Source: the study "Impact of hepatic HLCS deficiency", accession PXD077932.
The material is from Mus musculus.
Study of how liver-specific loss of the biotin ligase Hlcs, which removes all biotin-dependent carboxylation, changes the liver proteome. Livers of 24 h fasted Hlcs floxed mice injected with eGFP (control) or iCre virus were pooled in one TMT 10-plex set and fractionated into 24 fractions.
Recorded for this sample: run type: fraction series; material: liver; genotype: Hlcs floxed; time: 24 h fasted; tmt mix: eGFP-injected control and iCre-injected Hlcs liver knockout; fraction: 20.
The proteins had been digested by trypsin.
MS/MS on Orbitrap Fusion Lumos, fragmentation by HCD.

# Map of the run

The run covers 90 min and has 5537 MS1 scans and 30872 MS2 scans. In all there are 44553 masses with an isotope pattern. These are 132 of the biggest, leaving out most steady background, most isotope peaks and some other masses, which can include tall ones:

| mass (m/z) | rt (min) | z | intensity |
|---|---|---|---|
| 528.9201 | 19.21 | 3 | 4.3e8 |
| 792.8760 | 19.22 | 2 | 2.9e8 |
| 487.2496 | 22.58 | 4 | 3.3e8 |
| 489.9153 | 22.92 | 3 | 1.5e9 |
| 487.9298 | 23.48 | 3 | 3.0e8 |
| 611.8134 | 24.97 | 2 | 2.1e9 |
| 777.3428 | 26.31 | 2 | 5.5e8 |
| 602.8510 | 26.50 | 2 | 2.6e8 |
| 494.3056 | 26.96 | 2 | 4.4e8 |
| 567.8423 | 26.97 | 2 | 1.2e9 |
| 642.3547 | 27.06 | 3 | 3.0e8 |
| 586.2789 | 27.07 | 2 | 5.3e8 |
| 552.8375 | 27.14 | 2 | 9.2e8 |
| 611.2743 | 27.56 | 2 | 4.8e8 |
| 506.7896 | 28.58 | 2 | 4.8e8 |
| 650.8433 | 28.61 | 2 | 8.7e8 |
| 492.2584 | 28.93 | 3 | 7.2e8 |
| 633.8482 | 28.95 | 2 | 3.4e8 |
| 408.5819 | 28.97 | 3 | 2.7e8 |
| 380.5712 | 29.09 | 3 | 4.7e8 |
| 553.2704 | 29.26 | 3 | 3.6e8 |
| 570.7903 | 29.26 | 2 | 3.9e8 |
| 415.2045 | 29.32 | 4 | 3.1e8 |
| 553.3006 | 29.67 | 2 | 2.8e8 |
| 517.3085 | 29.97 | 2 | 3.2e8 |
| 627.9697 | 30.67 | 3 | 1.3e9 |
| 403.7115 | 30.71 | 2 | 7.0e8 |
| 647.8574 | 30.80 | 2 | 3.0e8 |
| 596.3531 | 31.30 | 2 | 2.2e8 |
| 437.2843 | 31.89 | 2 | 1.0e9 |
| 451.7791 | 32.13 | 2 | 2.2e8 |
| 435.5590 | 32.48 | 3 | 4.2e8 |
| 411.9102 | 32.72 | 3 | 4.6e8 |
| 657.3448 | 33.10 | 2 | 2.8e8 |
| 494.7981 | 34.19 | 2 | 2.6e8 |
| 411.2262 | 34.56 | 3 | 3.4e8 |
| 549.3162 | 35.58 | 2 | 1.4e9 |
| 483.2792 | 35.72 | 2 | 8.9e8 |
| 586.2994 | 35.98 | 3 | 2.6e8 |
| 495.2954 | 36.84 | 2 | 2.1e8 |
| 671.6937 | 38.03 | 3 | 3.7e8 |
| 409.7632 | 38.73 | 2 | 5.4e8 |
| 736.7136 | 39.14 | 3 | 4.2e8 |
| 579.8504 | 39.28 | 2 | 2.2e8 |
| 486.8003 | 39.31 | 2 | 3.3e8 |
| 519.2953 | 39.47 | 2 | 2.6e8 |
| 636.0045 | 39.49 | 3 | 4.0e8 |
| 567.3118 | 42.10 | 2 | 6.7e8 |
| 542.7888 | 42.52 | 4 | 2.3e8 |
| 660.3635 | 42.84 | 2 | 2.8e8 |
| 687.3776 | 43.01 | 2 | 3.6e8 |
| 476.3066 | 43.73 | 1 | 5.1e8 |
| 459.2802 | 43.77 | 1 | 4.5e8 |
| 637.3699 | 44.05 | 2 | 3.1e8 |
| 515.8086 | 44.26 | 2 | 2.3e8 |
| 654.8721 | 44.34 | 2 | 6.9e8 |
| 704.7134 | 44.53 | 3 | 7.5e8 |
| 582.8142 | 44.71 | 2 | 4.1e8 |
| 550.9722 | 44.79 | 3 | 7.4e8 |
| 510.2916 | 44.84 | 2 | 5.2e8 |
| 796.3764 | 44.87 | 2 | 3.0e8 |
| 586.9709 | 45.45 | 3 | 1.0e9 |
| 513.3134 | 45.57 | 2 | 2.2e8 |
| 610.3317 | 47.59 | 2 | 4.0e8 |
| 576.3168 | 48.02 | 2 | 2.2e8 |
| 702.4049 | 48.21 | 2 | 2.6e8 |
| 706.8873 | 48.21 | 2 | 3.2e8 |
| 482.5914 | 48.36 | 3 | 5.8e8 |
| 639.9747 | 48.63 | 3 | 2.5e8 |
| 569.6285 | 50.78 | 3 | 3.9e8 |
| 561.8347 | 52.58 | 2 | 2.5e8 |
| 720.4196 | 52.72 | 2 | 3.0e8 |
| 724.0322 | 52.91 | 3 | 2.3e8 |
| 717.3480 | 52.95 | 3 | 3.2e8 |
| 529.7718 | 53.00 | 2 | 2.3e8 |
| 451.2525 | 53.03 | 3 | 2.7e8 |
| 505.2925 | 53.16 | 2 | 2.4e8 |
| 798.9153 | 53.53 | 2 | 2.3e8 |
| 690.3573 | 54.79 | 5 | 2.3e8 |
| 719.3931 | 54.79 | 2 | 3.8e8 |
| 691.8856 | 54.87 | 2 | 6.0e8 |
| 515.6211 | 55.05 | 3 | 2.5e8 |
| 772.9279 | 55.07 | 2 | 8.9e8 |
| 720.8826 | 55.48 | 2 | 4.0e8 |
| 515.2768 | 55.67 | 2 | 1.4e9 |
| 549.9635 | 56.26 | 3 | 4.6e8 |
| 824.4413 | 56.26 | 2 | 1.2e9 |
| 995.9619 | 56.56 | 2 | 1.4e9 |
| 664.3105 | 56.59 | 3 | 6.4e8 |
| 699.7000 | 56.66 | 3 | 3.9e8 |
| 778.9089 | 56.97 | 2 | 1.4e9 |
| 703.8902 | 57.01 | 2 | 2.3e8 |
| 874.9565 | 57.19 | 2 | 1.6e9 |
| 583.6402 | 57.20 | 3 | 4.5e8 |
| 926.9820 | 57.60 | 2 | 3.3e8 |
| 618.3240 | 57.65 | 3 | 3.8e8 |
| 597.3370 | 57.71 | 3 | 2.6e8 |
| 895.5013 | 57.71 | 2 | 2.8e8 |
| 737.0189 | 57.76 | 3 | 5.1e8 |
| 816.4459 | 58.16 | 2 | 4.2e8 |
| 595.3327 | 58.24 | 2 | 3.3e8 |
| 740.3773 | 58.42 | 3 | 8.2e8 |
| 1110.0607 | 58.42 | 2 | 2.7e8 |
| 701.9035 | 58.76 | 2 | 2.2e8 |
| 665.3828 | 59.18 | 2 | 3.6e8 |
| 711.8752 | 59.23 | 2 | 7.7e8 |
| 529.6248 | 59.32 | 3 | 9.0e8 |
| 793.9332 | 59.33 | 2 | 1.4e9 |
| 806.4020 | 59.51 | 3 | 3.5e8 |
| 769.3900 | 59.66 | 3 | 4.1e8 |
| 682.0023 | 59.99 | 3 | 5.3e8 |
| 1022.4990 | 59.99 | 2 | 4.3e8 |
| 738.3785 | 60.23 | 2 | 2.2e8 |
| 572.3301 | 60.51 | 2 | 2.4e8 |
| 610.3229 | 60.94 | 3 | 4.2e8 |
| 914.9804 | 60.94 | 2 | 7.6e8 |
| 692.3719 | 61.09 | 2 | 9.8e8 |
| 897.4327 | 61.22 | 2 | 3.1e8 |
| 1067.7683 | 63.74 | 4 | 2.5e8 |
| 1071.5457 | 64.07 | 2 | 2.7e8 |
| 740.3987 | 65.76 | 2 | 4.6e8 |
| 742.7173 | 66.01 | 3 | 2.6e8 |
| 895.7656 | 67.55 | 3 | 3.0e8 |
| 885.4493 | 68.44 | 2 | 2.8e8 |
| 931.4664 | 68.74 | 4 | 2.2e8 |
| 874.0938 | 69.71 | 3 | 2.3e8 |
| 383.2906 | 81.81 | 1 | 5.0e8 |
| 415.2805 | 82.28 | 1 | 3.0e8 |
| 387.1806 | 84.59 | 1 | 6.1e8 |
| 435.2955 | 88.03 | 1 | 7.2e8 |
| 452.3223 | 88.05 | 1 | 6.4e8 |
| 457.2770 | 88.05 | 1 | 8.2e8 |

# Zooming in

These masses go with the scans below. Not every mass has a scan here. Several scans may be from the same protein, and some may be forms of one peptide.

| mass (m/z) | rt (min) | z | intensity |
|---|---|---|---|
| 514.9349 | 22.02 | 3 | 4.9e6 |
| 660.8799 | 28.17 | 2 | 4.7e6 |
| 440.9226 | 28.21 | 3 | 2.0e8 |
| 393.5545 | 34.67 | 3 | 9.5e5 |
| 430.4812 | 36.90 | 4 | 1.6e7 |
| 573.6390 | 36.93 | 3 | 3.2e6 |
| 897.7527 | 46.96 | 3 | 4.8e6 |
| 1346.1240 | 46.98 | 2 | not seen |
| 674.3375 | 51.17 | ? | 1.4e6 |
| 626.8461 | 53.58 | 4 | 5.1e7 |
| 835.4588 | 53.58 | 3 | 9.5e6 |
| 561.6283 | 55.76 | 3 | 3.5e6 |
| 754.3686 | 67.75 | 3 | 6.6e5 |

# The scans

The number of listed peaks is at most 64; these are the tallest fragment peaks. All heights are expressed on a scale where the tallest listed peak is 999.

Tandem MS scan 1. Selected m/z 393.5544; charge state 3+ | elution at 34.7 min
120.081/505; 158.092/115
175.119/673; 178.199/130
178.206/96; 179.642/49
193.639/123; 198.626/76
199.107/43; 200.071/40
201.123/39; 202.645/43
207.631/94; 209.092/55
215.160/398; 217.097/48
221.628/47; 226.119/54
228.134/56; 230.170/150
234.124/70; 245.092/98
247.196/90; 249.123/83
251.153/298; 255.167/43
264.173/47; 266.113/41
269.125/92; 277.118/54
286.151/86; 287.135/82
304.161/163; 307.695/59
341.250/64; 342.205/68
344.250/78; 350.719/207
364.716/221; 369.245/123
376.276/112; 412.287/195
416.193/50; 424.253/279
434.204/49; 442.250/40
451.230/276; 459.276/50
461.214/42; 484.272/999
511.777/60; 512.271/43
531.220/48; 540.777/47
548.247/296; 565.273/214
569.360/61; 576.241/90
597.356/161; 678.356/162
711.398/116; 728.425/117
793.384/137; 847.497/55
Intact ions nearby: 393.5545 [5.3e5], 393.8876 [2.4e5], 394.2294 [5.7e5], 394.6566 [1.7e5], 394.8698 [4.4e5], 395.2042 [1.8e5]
Top candidate: (tmt)-RDLNFER
Confidence: 99%
Competing matches: none close
Protein: Protein NDRG2 (Ndrg2, Q9QYG0)
Fragment assignments: 175.119 y1 +R; 304.161 y2 +E; 451.230 y3 +F; 226.119 y3^2; 565.273 y4 +N; 678.356 y5 +L; 793.384 y6 +D; 193.639 b1^2 +(tmt)-R; 251.153 b2^2 +D; 307.695 b3^2 +L; 728.425 b4 +N; 364.716 b4^2; 158.092 y1-NH3; 286.151 y2-H2O; 287.135 y2-NH3; 434.204 y3-NH3; 548.247 y4-NH3; 484.272 b2-NH3; 597.356 b3-NH3; 711.398 b4-NH3; 228.134 int(LN); 249.123 int(FE-CO); 277.118 int(FE); 120.081 Imm-F; 230.170 whole tag

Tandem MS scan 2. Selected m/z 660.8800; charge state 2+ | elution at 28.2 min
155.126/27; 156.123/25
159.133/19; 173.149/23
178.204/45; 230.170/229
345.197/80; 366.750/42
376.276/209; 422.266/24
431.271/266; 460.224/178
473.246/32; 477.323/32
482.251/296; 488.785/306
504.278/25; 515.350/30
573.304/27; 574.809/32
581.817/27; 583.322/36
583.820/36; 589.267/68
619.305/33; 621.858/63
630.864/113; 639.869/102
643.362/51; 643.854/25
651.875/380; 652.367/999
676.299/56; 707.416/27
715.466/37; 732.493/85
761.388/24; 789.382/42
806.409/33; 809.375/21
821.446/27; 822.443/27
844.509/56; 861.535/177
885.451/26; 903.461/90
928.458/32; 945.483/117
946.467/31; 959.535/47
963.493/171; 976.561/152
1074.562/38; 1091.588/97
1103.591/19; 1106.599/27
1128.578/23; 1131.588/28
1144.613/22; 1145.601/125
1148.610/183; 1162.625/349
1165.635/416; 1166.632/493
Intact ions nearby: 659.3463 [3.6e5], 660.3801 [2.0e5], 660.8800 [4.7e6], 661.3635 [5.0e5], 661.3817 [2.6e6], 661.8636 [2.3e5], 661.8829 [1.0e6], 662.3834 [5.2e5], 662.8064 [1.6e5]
Top candidate: (tmt)-DDESLRK(tmt)
Confidence: 99%
Competing matches: none close
Protein: Rho GDP-dissociation inhibitor 1 (Arhgdia, Q99PT1)
Fragment assignments: 376.276 y1 +K(tmt); 732.493 y4 +SLR; 366.750 y4^2; 861.535 y5 +E; 431.271 y5^2; 976.561 y6 +D; 488.785 y6^2; 345.197 b1 +(tmt)-D; 460.224 b2 +D; 589.267 b3 +E; 676.299 b4 +S; 789.382 b5 +L; 945.483 b6 +R; 473.246 b6^2; 515.350 y2-NH3; 715.466 y4-NH3; 844.509 y5-NH3; 422.266 y5-H2O^2; 959.535 y6-NH3; 928.458 b6-NH3; 761.388 a5; 651.875 p-H2O^2; 652.367 p-NH3^2; 230.170 whole tag

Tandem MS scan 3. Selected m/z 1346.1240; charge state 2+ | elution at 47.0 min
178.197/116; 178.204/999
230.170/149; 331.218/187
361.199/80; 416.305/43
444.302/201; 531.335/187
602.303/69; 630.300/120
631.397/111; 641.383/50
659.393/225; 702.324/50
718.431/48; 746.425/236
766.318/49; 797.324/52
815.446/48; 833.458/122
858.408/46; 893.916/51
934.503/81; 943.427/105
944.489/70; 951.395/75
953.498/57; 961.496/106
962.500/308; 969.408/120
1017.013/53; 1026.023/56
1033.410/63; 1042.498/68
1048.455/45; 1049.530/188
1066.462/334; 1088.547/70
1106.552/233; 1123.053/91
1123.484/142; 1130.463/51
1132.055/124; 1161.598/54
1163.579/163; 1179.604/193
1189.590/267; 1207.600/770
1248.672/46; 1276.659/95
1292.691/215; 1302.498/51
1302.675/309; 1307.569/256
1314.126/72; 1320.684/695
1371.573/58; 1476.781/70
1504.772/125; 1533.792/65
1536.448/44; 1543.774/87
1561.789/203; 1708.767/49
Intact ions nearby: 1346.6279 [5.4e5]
Top candidate: (tmt)-TLSQSSESGTLPSGPPGHTM(ox)EVSC(cam)
Confidence: 99%
Competing matches: none close
Protein: Protein NDRG2 (Ndrg2, Q9QYG0)
Fragment assignments: 1033.410 y9; 1130.463 y10 +P; 1371.573 y13 +PSG; 331.218 b1 +(tmt)-T; 444.302 b2 +L; 531.335 b3 +S; 659.393 b4 +Q; 746.425 b5 +S; 833.458 b6 +S; 962.500 b7 +E; 1049.530 b8 +S; 1106.552 b9 +G; 1207.600 b10 +T; 1320.684 b11 +L; 1504.772 b13 +PS; 1561.789 b14 +G; 1026.023 b19^2; 969.408 y9-CH4SO; 1066.462 y10-CH4SO; 1123.484 y11-CH4SO; 1307.569 y13-CH4SO; 641.383 b4-H2O; 815.446 b6-H2O; 944.489 b7-H2O; 1088.547 b9-H2O; 1189.590 b10-H2O; 1302.675 b11-H2O; 1543.774 b14-H2O; 1017.013 b19-H2O^2; 416.305 a2; 631.397 a4; 718.431 a5; 934.503 a7; 1179.604 a10; 1292.691 a11; 1476.781 a13; 1533.792 a14; 1314.126 p-CH4SO^2; 230.170 whole tag

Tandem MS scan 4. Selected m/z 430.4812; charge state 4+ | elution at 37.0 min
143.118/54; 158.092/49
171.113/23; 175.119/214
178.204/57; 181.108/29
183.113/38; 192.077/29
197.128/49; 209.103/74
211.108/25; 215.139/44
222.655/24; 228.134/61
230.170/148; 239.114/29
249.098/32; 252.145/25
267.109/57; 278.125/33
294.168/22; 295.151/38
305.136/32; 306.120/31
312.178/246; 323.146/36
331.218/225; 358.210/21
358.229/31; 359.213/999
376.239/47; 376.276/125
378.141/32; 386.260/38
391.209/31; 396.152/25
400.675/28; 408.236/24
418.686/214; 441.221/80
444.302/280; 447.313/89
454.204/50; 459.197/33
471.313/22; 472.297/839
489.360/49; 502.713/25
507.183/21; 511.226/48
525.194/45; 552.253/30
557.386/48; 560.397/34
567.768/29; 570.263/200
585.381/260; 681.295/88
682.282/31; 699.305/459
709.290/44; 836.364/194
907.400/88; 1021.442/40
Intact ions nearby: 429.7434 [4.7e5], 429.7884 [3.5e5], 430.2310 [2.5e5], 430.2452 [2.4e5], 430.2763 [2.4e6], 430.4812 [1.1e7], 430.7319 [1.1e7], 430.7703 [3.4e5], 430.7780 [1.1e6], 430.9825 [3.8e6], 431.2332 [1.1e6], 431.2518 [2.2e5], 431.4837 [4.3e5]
Top candidate: (tmt)-EIILNAHEEEHR
Confidence: 99%
Competing matches: none close
Protein: NADPH-dependent 3-keto-steroid reductase Hsd3b5 (Hsd3b5, Q61694)
Fragment assignments: 175.119 y1 +R; 312.178 y2 +H; 441.221 y3 +E; 570.263 y4 +E; 699.305 y5 +E; 836.364 y6 +H; 418.686 y6^2; 907.400 y7 +A; 454.204 y7^2; 1021.442 y8 +N; 511.226 y8^2; 567.768 y9^2 +L; 359.213 b1 +(tmt)-E; 472.297 b2 +I; 585.381 b3 +I; 158.092 y1-NH3; 294.168 y2-H2O; 295.151 y2-NH3; 552.253 y4-H2O; 681.295 y5-H2O; 682.282 y5-NH3; 502.713 y8-NH3^2; 331.218 a1; 444.302 a2; 557.386 a3; 181.108 int(AH-CO); 209.103 int(AH); 228.134 int(LN); 239.114 int(HE-CO); 249.098 int(HE-H2O); 267.109 int(HE); 323.146 int(NAH); 378.141 int(HEE-H2O); 396.152 int(HEE); 525.194 int(HEEE); 230.170 whole tag

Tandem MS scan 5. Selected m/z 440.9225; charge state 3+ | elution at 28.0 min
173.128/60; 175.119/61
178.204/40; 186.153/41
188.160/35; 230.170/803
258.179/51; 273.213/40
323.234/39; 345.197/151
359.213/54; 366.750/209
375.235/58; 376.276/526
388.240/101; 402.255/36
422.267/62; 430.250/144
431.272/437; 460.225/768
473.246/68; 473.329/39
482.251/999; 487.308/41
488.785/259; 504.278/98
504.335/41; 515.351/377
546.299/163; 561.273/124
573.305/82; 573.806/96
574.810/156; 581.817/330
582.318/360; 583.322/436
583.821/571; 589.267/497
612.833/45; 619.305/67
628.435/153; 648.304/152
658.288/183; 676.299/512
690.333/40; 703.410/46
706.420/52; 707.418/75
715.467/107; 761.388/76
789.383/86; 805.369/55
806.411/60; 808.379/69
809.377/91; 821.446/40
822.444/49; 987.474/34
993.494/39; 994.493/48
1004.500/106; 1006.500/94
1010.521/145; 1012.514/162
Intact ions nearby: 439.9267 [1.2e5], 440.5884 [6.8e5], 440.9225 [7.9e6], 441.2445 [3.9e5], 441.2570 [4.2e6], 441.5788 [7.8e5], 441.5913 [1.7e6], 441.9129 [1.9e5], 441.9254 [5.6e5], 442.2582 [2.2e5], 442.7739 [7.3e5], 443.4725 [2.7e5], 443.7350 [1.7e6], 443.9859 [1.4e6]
The same neutral mass as scan 2, at another charge and at about the same time. Recurring here: that scan's b3, b4, b5, b6^2, y1, y4^2, y5^2 and y6^2.
Top candidate: (tmt)-DDESLRK(tmt)
Confidence: 99%
Competing matches: none close
Protein: Rho GDP-dissociation inhibitor 1 (Arhgdia, Q99PT1)
Fragment assignments: 376.276 y1 +K(tmt); 323.234 y3^2 +LR; 366.750 y4^2 +S; 431.272 y5^2 +E; 488.785 y6^2 +D; 345.197 b1 +(tmt)-D; 460.225 b2 +D; 589.267 b3 +E; 676.299 b4 +S; 789.383 b5 +L; 473.246 b6^2 +R; 515.351 y2-NH3; 258.179 y2-NH3^2; 628.435 y3-NH3; 715.467 y4-NH3; 422.267 y5-H2O^2; 658.288 b4-H2O; 561.273 a3; 648.304 a4; 761.388 a5; 230.170 whole tag

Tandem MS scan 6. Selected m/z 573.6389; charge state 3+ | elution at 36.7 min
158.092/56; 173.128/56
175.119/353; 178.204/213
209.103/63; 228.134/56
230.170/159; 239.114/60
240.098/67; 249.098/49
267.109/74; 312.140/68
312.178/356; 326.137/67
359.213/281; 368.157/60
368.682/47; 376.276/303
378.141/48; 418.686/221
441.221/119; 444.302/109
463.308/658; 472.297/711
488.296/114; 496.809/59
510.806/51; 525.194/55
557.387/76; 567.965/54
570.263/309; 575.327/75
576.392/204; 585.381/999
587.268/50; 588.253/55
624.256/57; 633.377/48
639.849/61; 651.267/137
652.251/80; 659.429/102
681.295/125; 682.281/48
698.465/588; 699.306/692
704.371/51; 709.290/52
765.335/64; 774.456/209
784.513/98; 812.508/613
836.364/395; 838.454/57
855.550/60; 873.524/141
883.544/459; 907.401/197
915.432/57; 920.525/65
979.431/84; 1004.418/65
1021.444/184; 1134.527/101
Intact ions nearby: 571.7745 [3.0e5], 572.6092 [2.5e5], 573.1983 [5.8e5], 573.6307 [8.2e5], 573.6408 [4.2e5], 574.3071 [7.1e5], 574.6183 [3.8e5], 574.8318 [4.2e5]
Same neutral mass as scan 4, at another charge and at about the same time. The peaks in common include scan 4's y2, y3, y4, y5, y6, y6^2, y7 and y8.
Top candidate: (tmt)-EIILNAHEEEHR
Confidence: 99%
Competing matches: none close
Protein: NADPH-dependent 3-keto-steroid reductase Hsd3b5 (Hsd3b5, Q61694)
Fragment assignments: 175.119 y1 +R; 312.178 y2 +H; 441.221 y3 +E; 570.263 y4 +E; 699.306 y5 +E; 836.364 y6 +H; 418.686 y6^2; 907.401 y7 +A; 1021.444 y8 +N; 1134.527 y9 +L; 359.213 b1 +(tmt)-E; 472.297 b2 +I; 585.381 b3 +I; 698.465 b4 +L; 812.508 b5 +N; 883.544 b6 +A; 510.806 b7^2 +H; 575.327 b8^2 +E; 639.849 b9^2 +E; 704.371 b10^2 +E; 158.092 y1-NH3; 681.295 y5-H2O; 682.281 y5-NH3; 1004.418 y8-NH3; 444.302 a2; 557.387 a3; 784.513 a5; 855.550 a6; 567.965 p-NH3^3; 209.103 int(AH); 228.134 int(LN); 239.114 int(HE-CO); 249.098 int(HE-H2O); 267.109 int(HE); 525.194 int(HEEE); 230.170 whole tag

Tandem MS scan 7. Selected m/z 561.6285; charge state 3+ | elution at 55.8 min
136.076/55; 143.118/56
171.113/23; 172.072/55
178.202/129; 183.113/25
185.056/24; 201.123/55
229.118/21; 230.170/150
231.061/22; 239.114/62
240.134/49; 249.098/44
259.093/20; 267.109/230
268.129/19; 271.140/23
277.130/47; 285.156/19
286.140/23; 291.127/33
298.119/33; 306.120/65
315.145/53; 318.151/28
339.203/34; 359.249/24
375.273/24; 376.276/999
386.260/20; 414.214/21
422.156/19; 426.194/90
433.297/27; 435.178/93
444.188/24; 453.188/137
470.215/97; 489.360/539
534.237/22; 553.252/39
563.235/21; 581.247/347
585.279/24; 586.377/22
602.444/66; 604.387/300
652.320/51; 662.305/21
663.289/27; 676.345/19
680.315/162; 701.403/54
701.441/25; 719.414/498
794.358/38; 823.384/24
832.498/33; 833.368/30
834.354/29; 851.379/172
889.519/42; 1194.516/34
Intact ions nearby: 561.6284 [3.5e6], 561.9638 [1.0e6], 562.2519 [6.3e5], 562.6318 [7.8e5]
Top candidate: HEWQVNGLDDIK(tmt)
Confidence: 99%
Competing matches: none close
Protein: Cofilin-2 (Cfl2, P45591)
Fragment assignments: 376.276 y1 +K(tmt); 489.360 y2 +I; 604.387 y3 +D; 719.414 y4 +D; 832.498 y5 +L; 889.519 y6 +G; 267.109 b2 +HE; 453.188 b3 +W; 581.247 b4 +Q; 291.127 b4^2; 680.315 b5 +V; 794.358 b6 +N; 851.379 b7 +G; 426.194 b7^2; 1194.516 b10 +LDD; 359.249 y1-NH3; 586.377 y3-H2O; 701.403 y4-H2O; 249.098 b2-H2O; 435.178 b3-H2O; 563.235 b4-H2O; 662.305 b5-H2O; 663.289 b5-NH3; 833.368 b7-H2O; 834.354 b7-NH3; 239.114 a2; 553.252 a4; 652.320 a5; 823.384 a7; 143.118 int(GL-CO); 171.113 int(GL); 172.072 int(NG); 201.123 int(LD-CO); 229.118 int(LD); 231.061 int(DD); 271.140 int(VNG); 285.156 int(NGL); 286.140 int(GLD); 315.145 int(WQ); 414.214 int(WQV); 444.188 int(EWQ); 230.170 whole tag

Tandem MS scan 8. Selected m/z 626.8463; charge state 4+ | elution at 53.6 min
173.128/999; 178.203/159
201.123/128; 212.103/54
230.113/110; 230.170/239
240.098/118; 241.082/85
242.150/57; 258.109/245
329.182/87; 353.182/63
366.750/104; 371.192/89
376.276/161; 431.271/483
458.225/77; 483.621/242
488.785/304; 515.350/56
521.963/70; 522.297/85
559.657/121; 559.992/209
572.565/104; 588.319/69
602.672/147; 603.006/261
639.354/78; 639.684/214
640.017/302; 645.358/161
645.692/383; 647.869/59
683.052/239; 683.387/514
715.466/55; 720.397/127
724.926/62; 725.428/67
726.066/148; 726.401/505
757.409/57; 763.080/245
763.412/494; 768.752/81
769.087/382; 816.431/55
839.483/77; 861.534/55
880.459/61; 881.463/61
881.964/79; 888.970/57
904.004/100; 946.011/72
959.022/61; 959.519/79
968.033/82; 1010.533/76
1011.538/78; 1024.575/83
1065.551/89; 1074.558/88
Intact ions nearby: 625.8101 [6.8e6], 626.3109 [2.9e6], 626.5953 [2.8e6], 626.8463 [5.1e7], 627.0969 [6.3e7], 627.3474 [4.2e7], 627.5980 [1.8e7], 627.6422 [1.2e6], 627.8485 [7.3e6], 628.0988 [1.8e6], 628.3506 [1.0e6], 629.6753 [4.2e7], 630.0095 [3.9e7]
Relative to scan 5, this peptide measures about 1183.61 Da heavier. The peaks in common include that scan's y1, y4^2, y5^2 and y6^2.
Top candidate: SIQEIQELDK(tmt)DDESLRK(tmt)
Confidence: 99%
Competing matches: none close
Protein: Rho GDP-dissociation inhibitor 1 (Arhgdia, Q99PT1)
Fragment assignments: 376.276 y1 +K(tmt); 366.750 y4^2 +SLR; 861.534 y5 +E; 431.271 y5^2; 488.785 y6^2 +D; 724.926 y8^2 +K(tmt)D; 483.621 y8^3; 521.963 y9^3 +D; 559.657 y10^3 +L; 602.672 y11^3 +E; 645.358 y12^3 +Q; 683.052 y13^3 +I; 726.066 y14^3 +E; 768.752 y15^3 +Q; 201.123 b2 +SI; 329.182 b3 +Q; 458.225 b4 +E; 515.350 y2-NH3; 715.466 y4-NH3; 1074.558 y7-NH3; 959.022 y12-NH3^2; 173.128 a2; 353.182 int(IQE-H2O); 371.192 int(IQE); 588.319 int(DK(tmt)D); 230.170 whole tag; 522.297 y9^3 iso1; 559.992 y10^3 iso1; 603.006 y11^3 iso1; 683.387 y13^3 iso1; 725.428 y8^2 iso1; 959.519 y12-NH3^2 iso1

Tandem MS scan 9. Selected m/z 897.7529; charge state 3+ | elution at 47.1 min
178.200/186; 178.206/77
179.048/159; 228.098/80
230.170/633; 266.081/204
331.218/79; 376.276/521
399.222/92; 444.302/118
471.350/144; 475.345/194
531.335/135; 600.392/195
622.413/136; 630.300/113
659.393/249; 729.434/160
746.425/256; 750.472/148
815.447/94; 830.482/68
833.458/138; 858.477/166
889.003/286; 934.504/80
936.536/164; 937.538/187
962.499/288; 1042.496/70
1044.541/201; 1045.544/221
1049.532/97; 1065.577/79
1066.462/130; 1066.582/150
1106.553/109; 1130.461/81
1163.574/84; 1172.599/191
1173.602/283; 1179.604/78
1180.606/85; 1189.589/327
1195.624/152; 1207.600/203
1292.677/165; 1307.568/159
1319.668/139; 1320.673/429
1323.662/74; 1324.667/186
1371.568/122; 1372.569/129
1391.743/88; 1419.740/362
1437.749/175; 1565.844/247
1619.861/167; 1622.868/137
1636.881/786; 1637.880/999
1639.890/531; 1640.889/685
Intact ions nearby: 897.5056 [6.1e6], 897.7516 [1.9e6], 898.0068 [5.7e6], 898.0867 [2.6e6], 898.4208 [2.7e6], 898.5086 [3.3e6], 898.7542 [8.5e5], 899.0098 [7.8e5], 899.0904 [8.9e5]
Same neutral mass as scan 3, in a different charge state and at about the same time. The peaks in common include scan 3's b5, b6, b7, b8, b9, b10, y10 and y13.
Top candidate: (tmt)-TLSQSSESGTLPSGPPGHTM(ox)EVSC(cam)
Confidence: 98%
Competing matches: none close
Protein: Protein NDRG2 (Ndrg2, Q9QYG0)
Fragment assignments: 179.048 y1 +C(cam); 266.081 y2 +S; 1130.461 y10; 1371.568 y13 +PSG; 331.218 b1 +(tmt)-T; 444.302 b2 +L; 531.335 b3 +S; 659.393 b4 +Q; 746.425 b5 +S; 833.458 b6 +S; 962.499 b7 +E; 1049.532 b8 +S; 1106.553 b9 +G; 1207.600 b10 +T; 1066.462 y10-CH4SO; 1307.568 y13-CH4SO; 815.447 b6-H2O; 1189.589 b10-H2O; 934.504 a7; 1179.604 a10; 399.222 int(TLPS); 230.170 whole tag; 1180.606 a10 iso1; 1372.569 y13 iso1

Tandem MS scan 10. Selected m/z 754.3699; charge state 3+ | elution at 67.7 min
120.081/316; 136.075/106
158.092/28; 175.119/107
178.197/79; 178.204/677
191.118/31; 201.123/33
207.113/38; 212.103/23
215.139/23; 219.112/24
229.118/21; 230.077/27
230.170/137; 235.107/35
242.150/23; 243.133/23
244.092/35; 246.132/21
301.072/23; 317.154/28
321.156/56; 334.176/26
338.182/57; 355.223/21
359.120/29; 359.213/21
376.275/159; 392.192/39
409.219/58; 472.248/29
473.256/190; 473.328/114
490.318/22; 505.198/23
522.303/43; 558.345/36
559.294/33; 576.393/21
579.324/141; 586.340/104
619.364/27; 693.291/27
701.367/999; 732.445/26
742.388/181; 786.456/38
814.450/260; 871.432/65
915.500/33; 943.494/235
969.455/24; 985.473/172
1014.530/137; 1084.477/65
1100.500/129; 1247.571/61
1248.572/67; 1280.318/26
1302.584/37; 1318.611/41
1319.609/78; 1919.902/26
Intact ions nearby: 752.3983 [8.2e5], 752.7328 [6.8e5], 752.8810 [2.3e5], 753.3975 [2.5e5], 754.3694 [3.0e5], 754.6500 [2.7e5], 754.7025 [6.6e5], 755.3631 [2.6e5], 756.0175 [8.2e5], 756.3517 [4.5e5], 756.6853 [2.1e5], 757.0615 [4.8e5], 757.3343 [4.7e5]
Top candidate: (tmt)-ENIDIEAFDNEYGLAYR
Confidence: 99%
Competing matches: none close
Protein: DENN domain-containing protein 4C (Dennd4c, A6H8H2)
Fragment assignments: 175.119 y1 +R; 338.182 y2 +Y; 409.219 y3 +A; 522.303 y4 +L; 579.324 y5 +G; 742.388 y6 +Y; 871.432 y7 +E; 985.473 y8 +N; 1100.500 y9 +D; 1247.571 y10 +F; 1318.611 y11 +A; 359.213 b1 +(tmt)-E; 473.256 b2 +N; 586.340 b3 +I; 701.367 b4 +D; 814.450 b5 +I; 943.494 b6 +E; 1014.530 b7 +A; 158.092 y1-NH3; 321.156 y2-NH3; 392.192 y3-NH3; 558.345 a3; 786.456 a5; 915.500 a6; 191.118 int(AF-CO); 201.123 int(ID-CO); 207.113 int(AY-CO); 215.139 int(IE-CO); 219.112 int(AF); 229.118 int(ID); 230.077 int(DN); 235.107 int(AY); 242.150 int(GLA); 243.133 int(IE); 244.092 int(NE); 334.176 int(YGL); 359.120 int(DNE); 120.081 Imm-F; 136.075 Imm-Y; 230.170 whole tag; 1248.572 y10 iso1

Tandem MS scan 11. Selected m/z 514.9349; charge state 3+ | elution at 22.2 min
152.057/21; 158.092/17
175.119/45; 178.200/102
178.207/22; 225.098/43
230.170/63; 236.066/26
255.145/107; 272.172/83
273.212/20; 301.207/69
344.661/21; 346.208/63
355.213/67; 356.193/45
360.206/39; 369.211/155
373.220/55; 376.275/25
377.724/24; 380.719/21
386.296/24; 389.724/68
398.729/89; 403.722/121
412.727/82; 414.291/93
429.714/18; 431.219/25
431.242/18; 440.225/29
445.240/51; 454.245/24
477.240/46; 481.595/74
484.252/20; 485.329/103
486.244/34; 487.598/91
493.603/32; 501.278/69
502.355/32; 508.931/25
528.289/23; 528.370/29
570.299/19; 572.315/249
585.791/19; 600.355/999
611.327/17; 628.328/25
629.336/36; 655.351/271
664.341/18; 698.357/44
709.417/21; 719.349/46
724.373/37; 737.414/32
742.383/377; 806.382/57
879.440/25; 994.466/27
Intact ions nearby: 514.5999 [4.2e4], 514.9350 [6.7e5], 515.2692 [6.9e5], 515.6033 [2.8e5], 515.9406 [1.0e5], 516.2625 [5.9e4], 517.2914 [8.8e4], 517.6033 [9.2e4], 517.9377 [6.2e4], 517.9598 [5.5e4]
Top candidate: (tmt)-ALADHSM(ox)AQTPR
Confidence: 99%
Competing matches: none close
Protein: Signal recognition particle receptor subunit alpha (Srpra, Q9DBG7)
Fragment assignments: 175.119 y1 +R; 272.172 y2 +P; 373.220 y3 +T; 501.278 y4 +Q; 572.315 y5 +A; 719.349 y6 +M(ox); 806.382 y7 +S; 301.207 b1 +(tmt)-A; 414.291 b2 +L; 485.329 b3 +A; 600.355 b4 +D; 737.414 b5 +H; 369.211 b5^2; 412.727 b6^2 +S; 486.244 b7^2 +M(ox); 585.791 b9^2 +AQ; 158.092 y1-NH3; 255.145 y2-NH3; 356.193 y3-NH3; 484.252 y4-NH3; 655.351 y6-CH4SO; 742.383 y7-CH4SO; 879.440 y8-CH4SO; 994.466 y9-CH4SO; 360.206 b5-H2O^2; 403.722 b6-H2O^2; 477.240 b7-H2O^2; 273.212 a1; 386.296 a2; 709.417 a5; 493.603 p-CH4SO^3; 508.931 p-H2O^3; 225.098 int(HS); 230.170 whole tag

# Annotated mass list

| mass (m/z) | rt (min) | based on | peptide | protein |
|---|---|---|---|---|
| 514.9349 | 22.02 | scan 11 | (tmt)-ALADHSM(ox)AQTPR | Srpra |
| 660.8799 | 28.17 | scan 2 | (tmt)-DDESLRK(tmt) | Arhgdia |
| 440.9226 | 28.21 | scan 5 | (tmt)-DDESLRK(tmt) | Arhgdia |
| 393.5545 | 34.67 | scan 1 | (tmt)-RDLNFER | Ndrg2 |
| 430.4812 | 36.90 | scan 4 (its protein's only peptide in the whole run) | (tmt)-EIILNAHEEEHR | Hsd3b5 (rests on one peptide) |
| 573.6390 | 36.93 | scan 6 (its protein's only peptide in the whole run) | (tmt)-EIILNAHEEEHR | Hsd3b5 (rests on one peptide) |
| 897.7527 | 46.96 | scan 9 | (tmt)-TLSQSSESGTLPSGPPGHTM(ox)EVSC(cam) | Ndrg2 |
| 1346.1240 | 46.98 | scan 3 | (tmt)-TLSQSSESGTLPSGPPGHTM(ox)EVSC(cam) | Ndrg2 |
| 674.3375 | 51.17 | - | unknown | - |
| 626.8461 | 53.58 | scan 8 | SIQEIQELDK(tmt)DDESLRK(tmt) | Arhgdia |
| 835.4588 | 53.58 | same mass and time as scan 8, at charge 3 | SIQEIQELDK(tmt)DDESLRK(tmt) | Arhgdia |
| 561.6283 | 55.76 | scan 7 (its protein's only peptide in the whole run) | HEWQVNGLDDIK(tmt) | Cfl2 (rests on one peptide) |
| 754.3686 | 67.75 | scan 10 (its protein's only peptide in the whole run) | (tmt)-ENIDIEAFDNEYGLAYR | Dennd4c (rests on one peptide) |

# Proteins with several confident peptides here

- Scans 1, 3 and 9: 2 peptides of Protein NDRG2 (Ndrg2, Q9QYG0). These scans cover residues 241-247 and 348-371 of its 371 residues.
- Scans 2, 5 and 8: 2 peptides of Rho GDP-dissociation inhibitor 1 (Arhgdia, Q99PT1). These scans cover residues 34-50 of its 204 residues.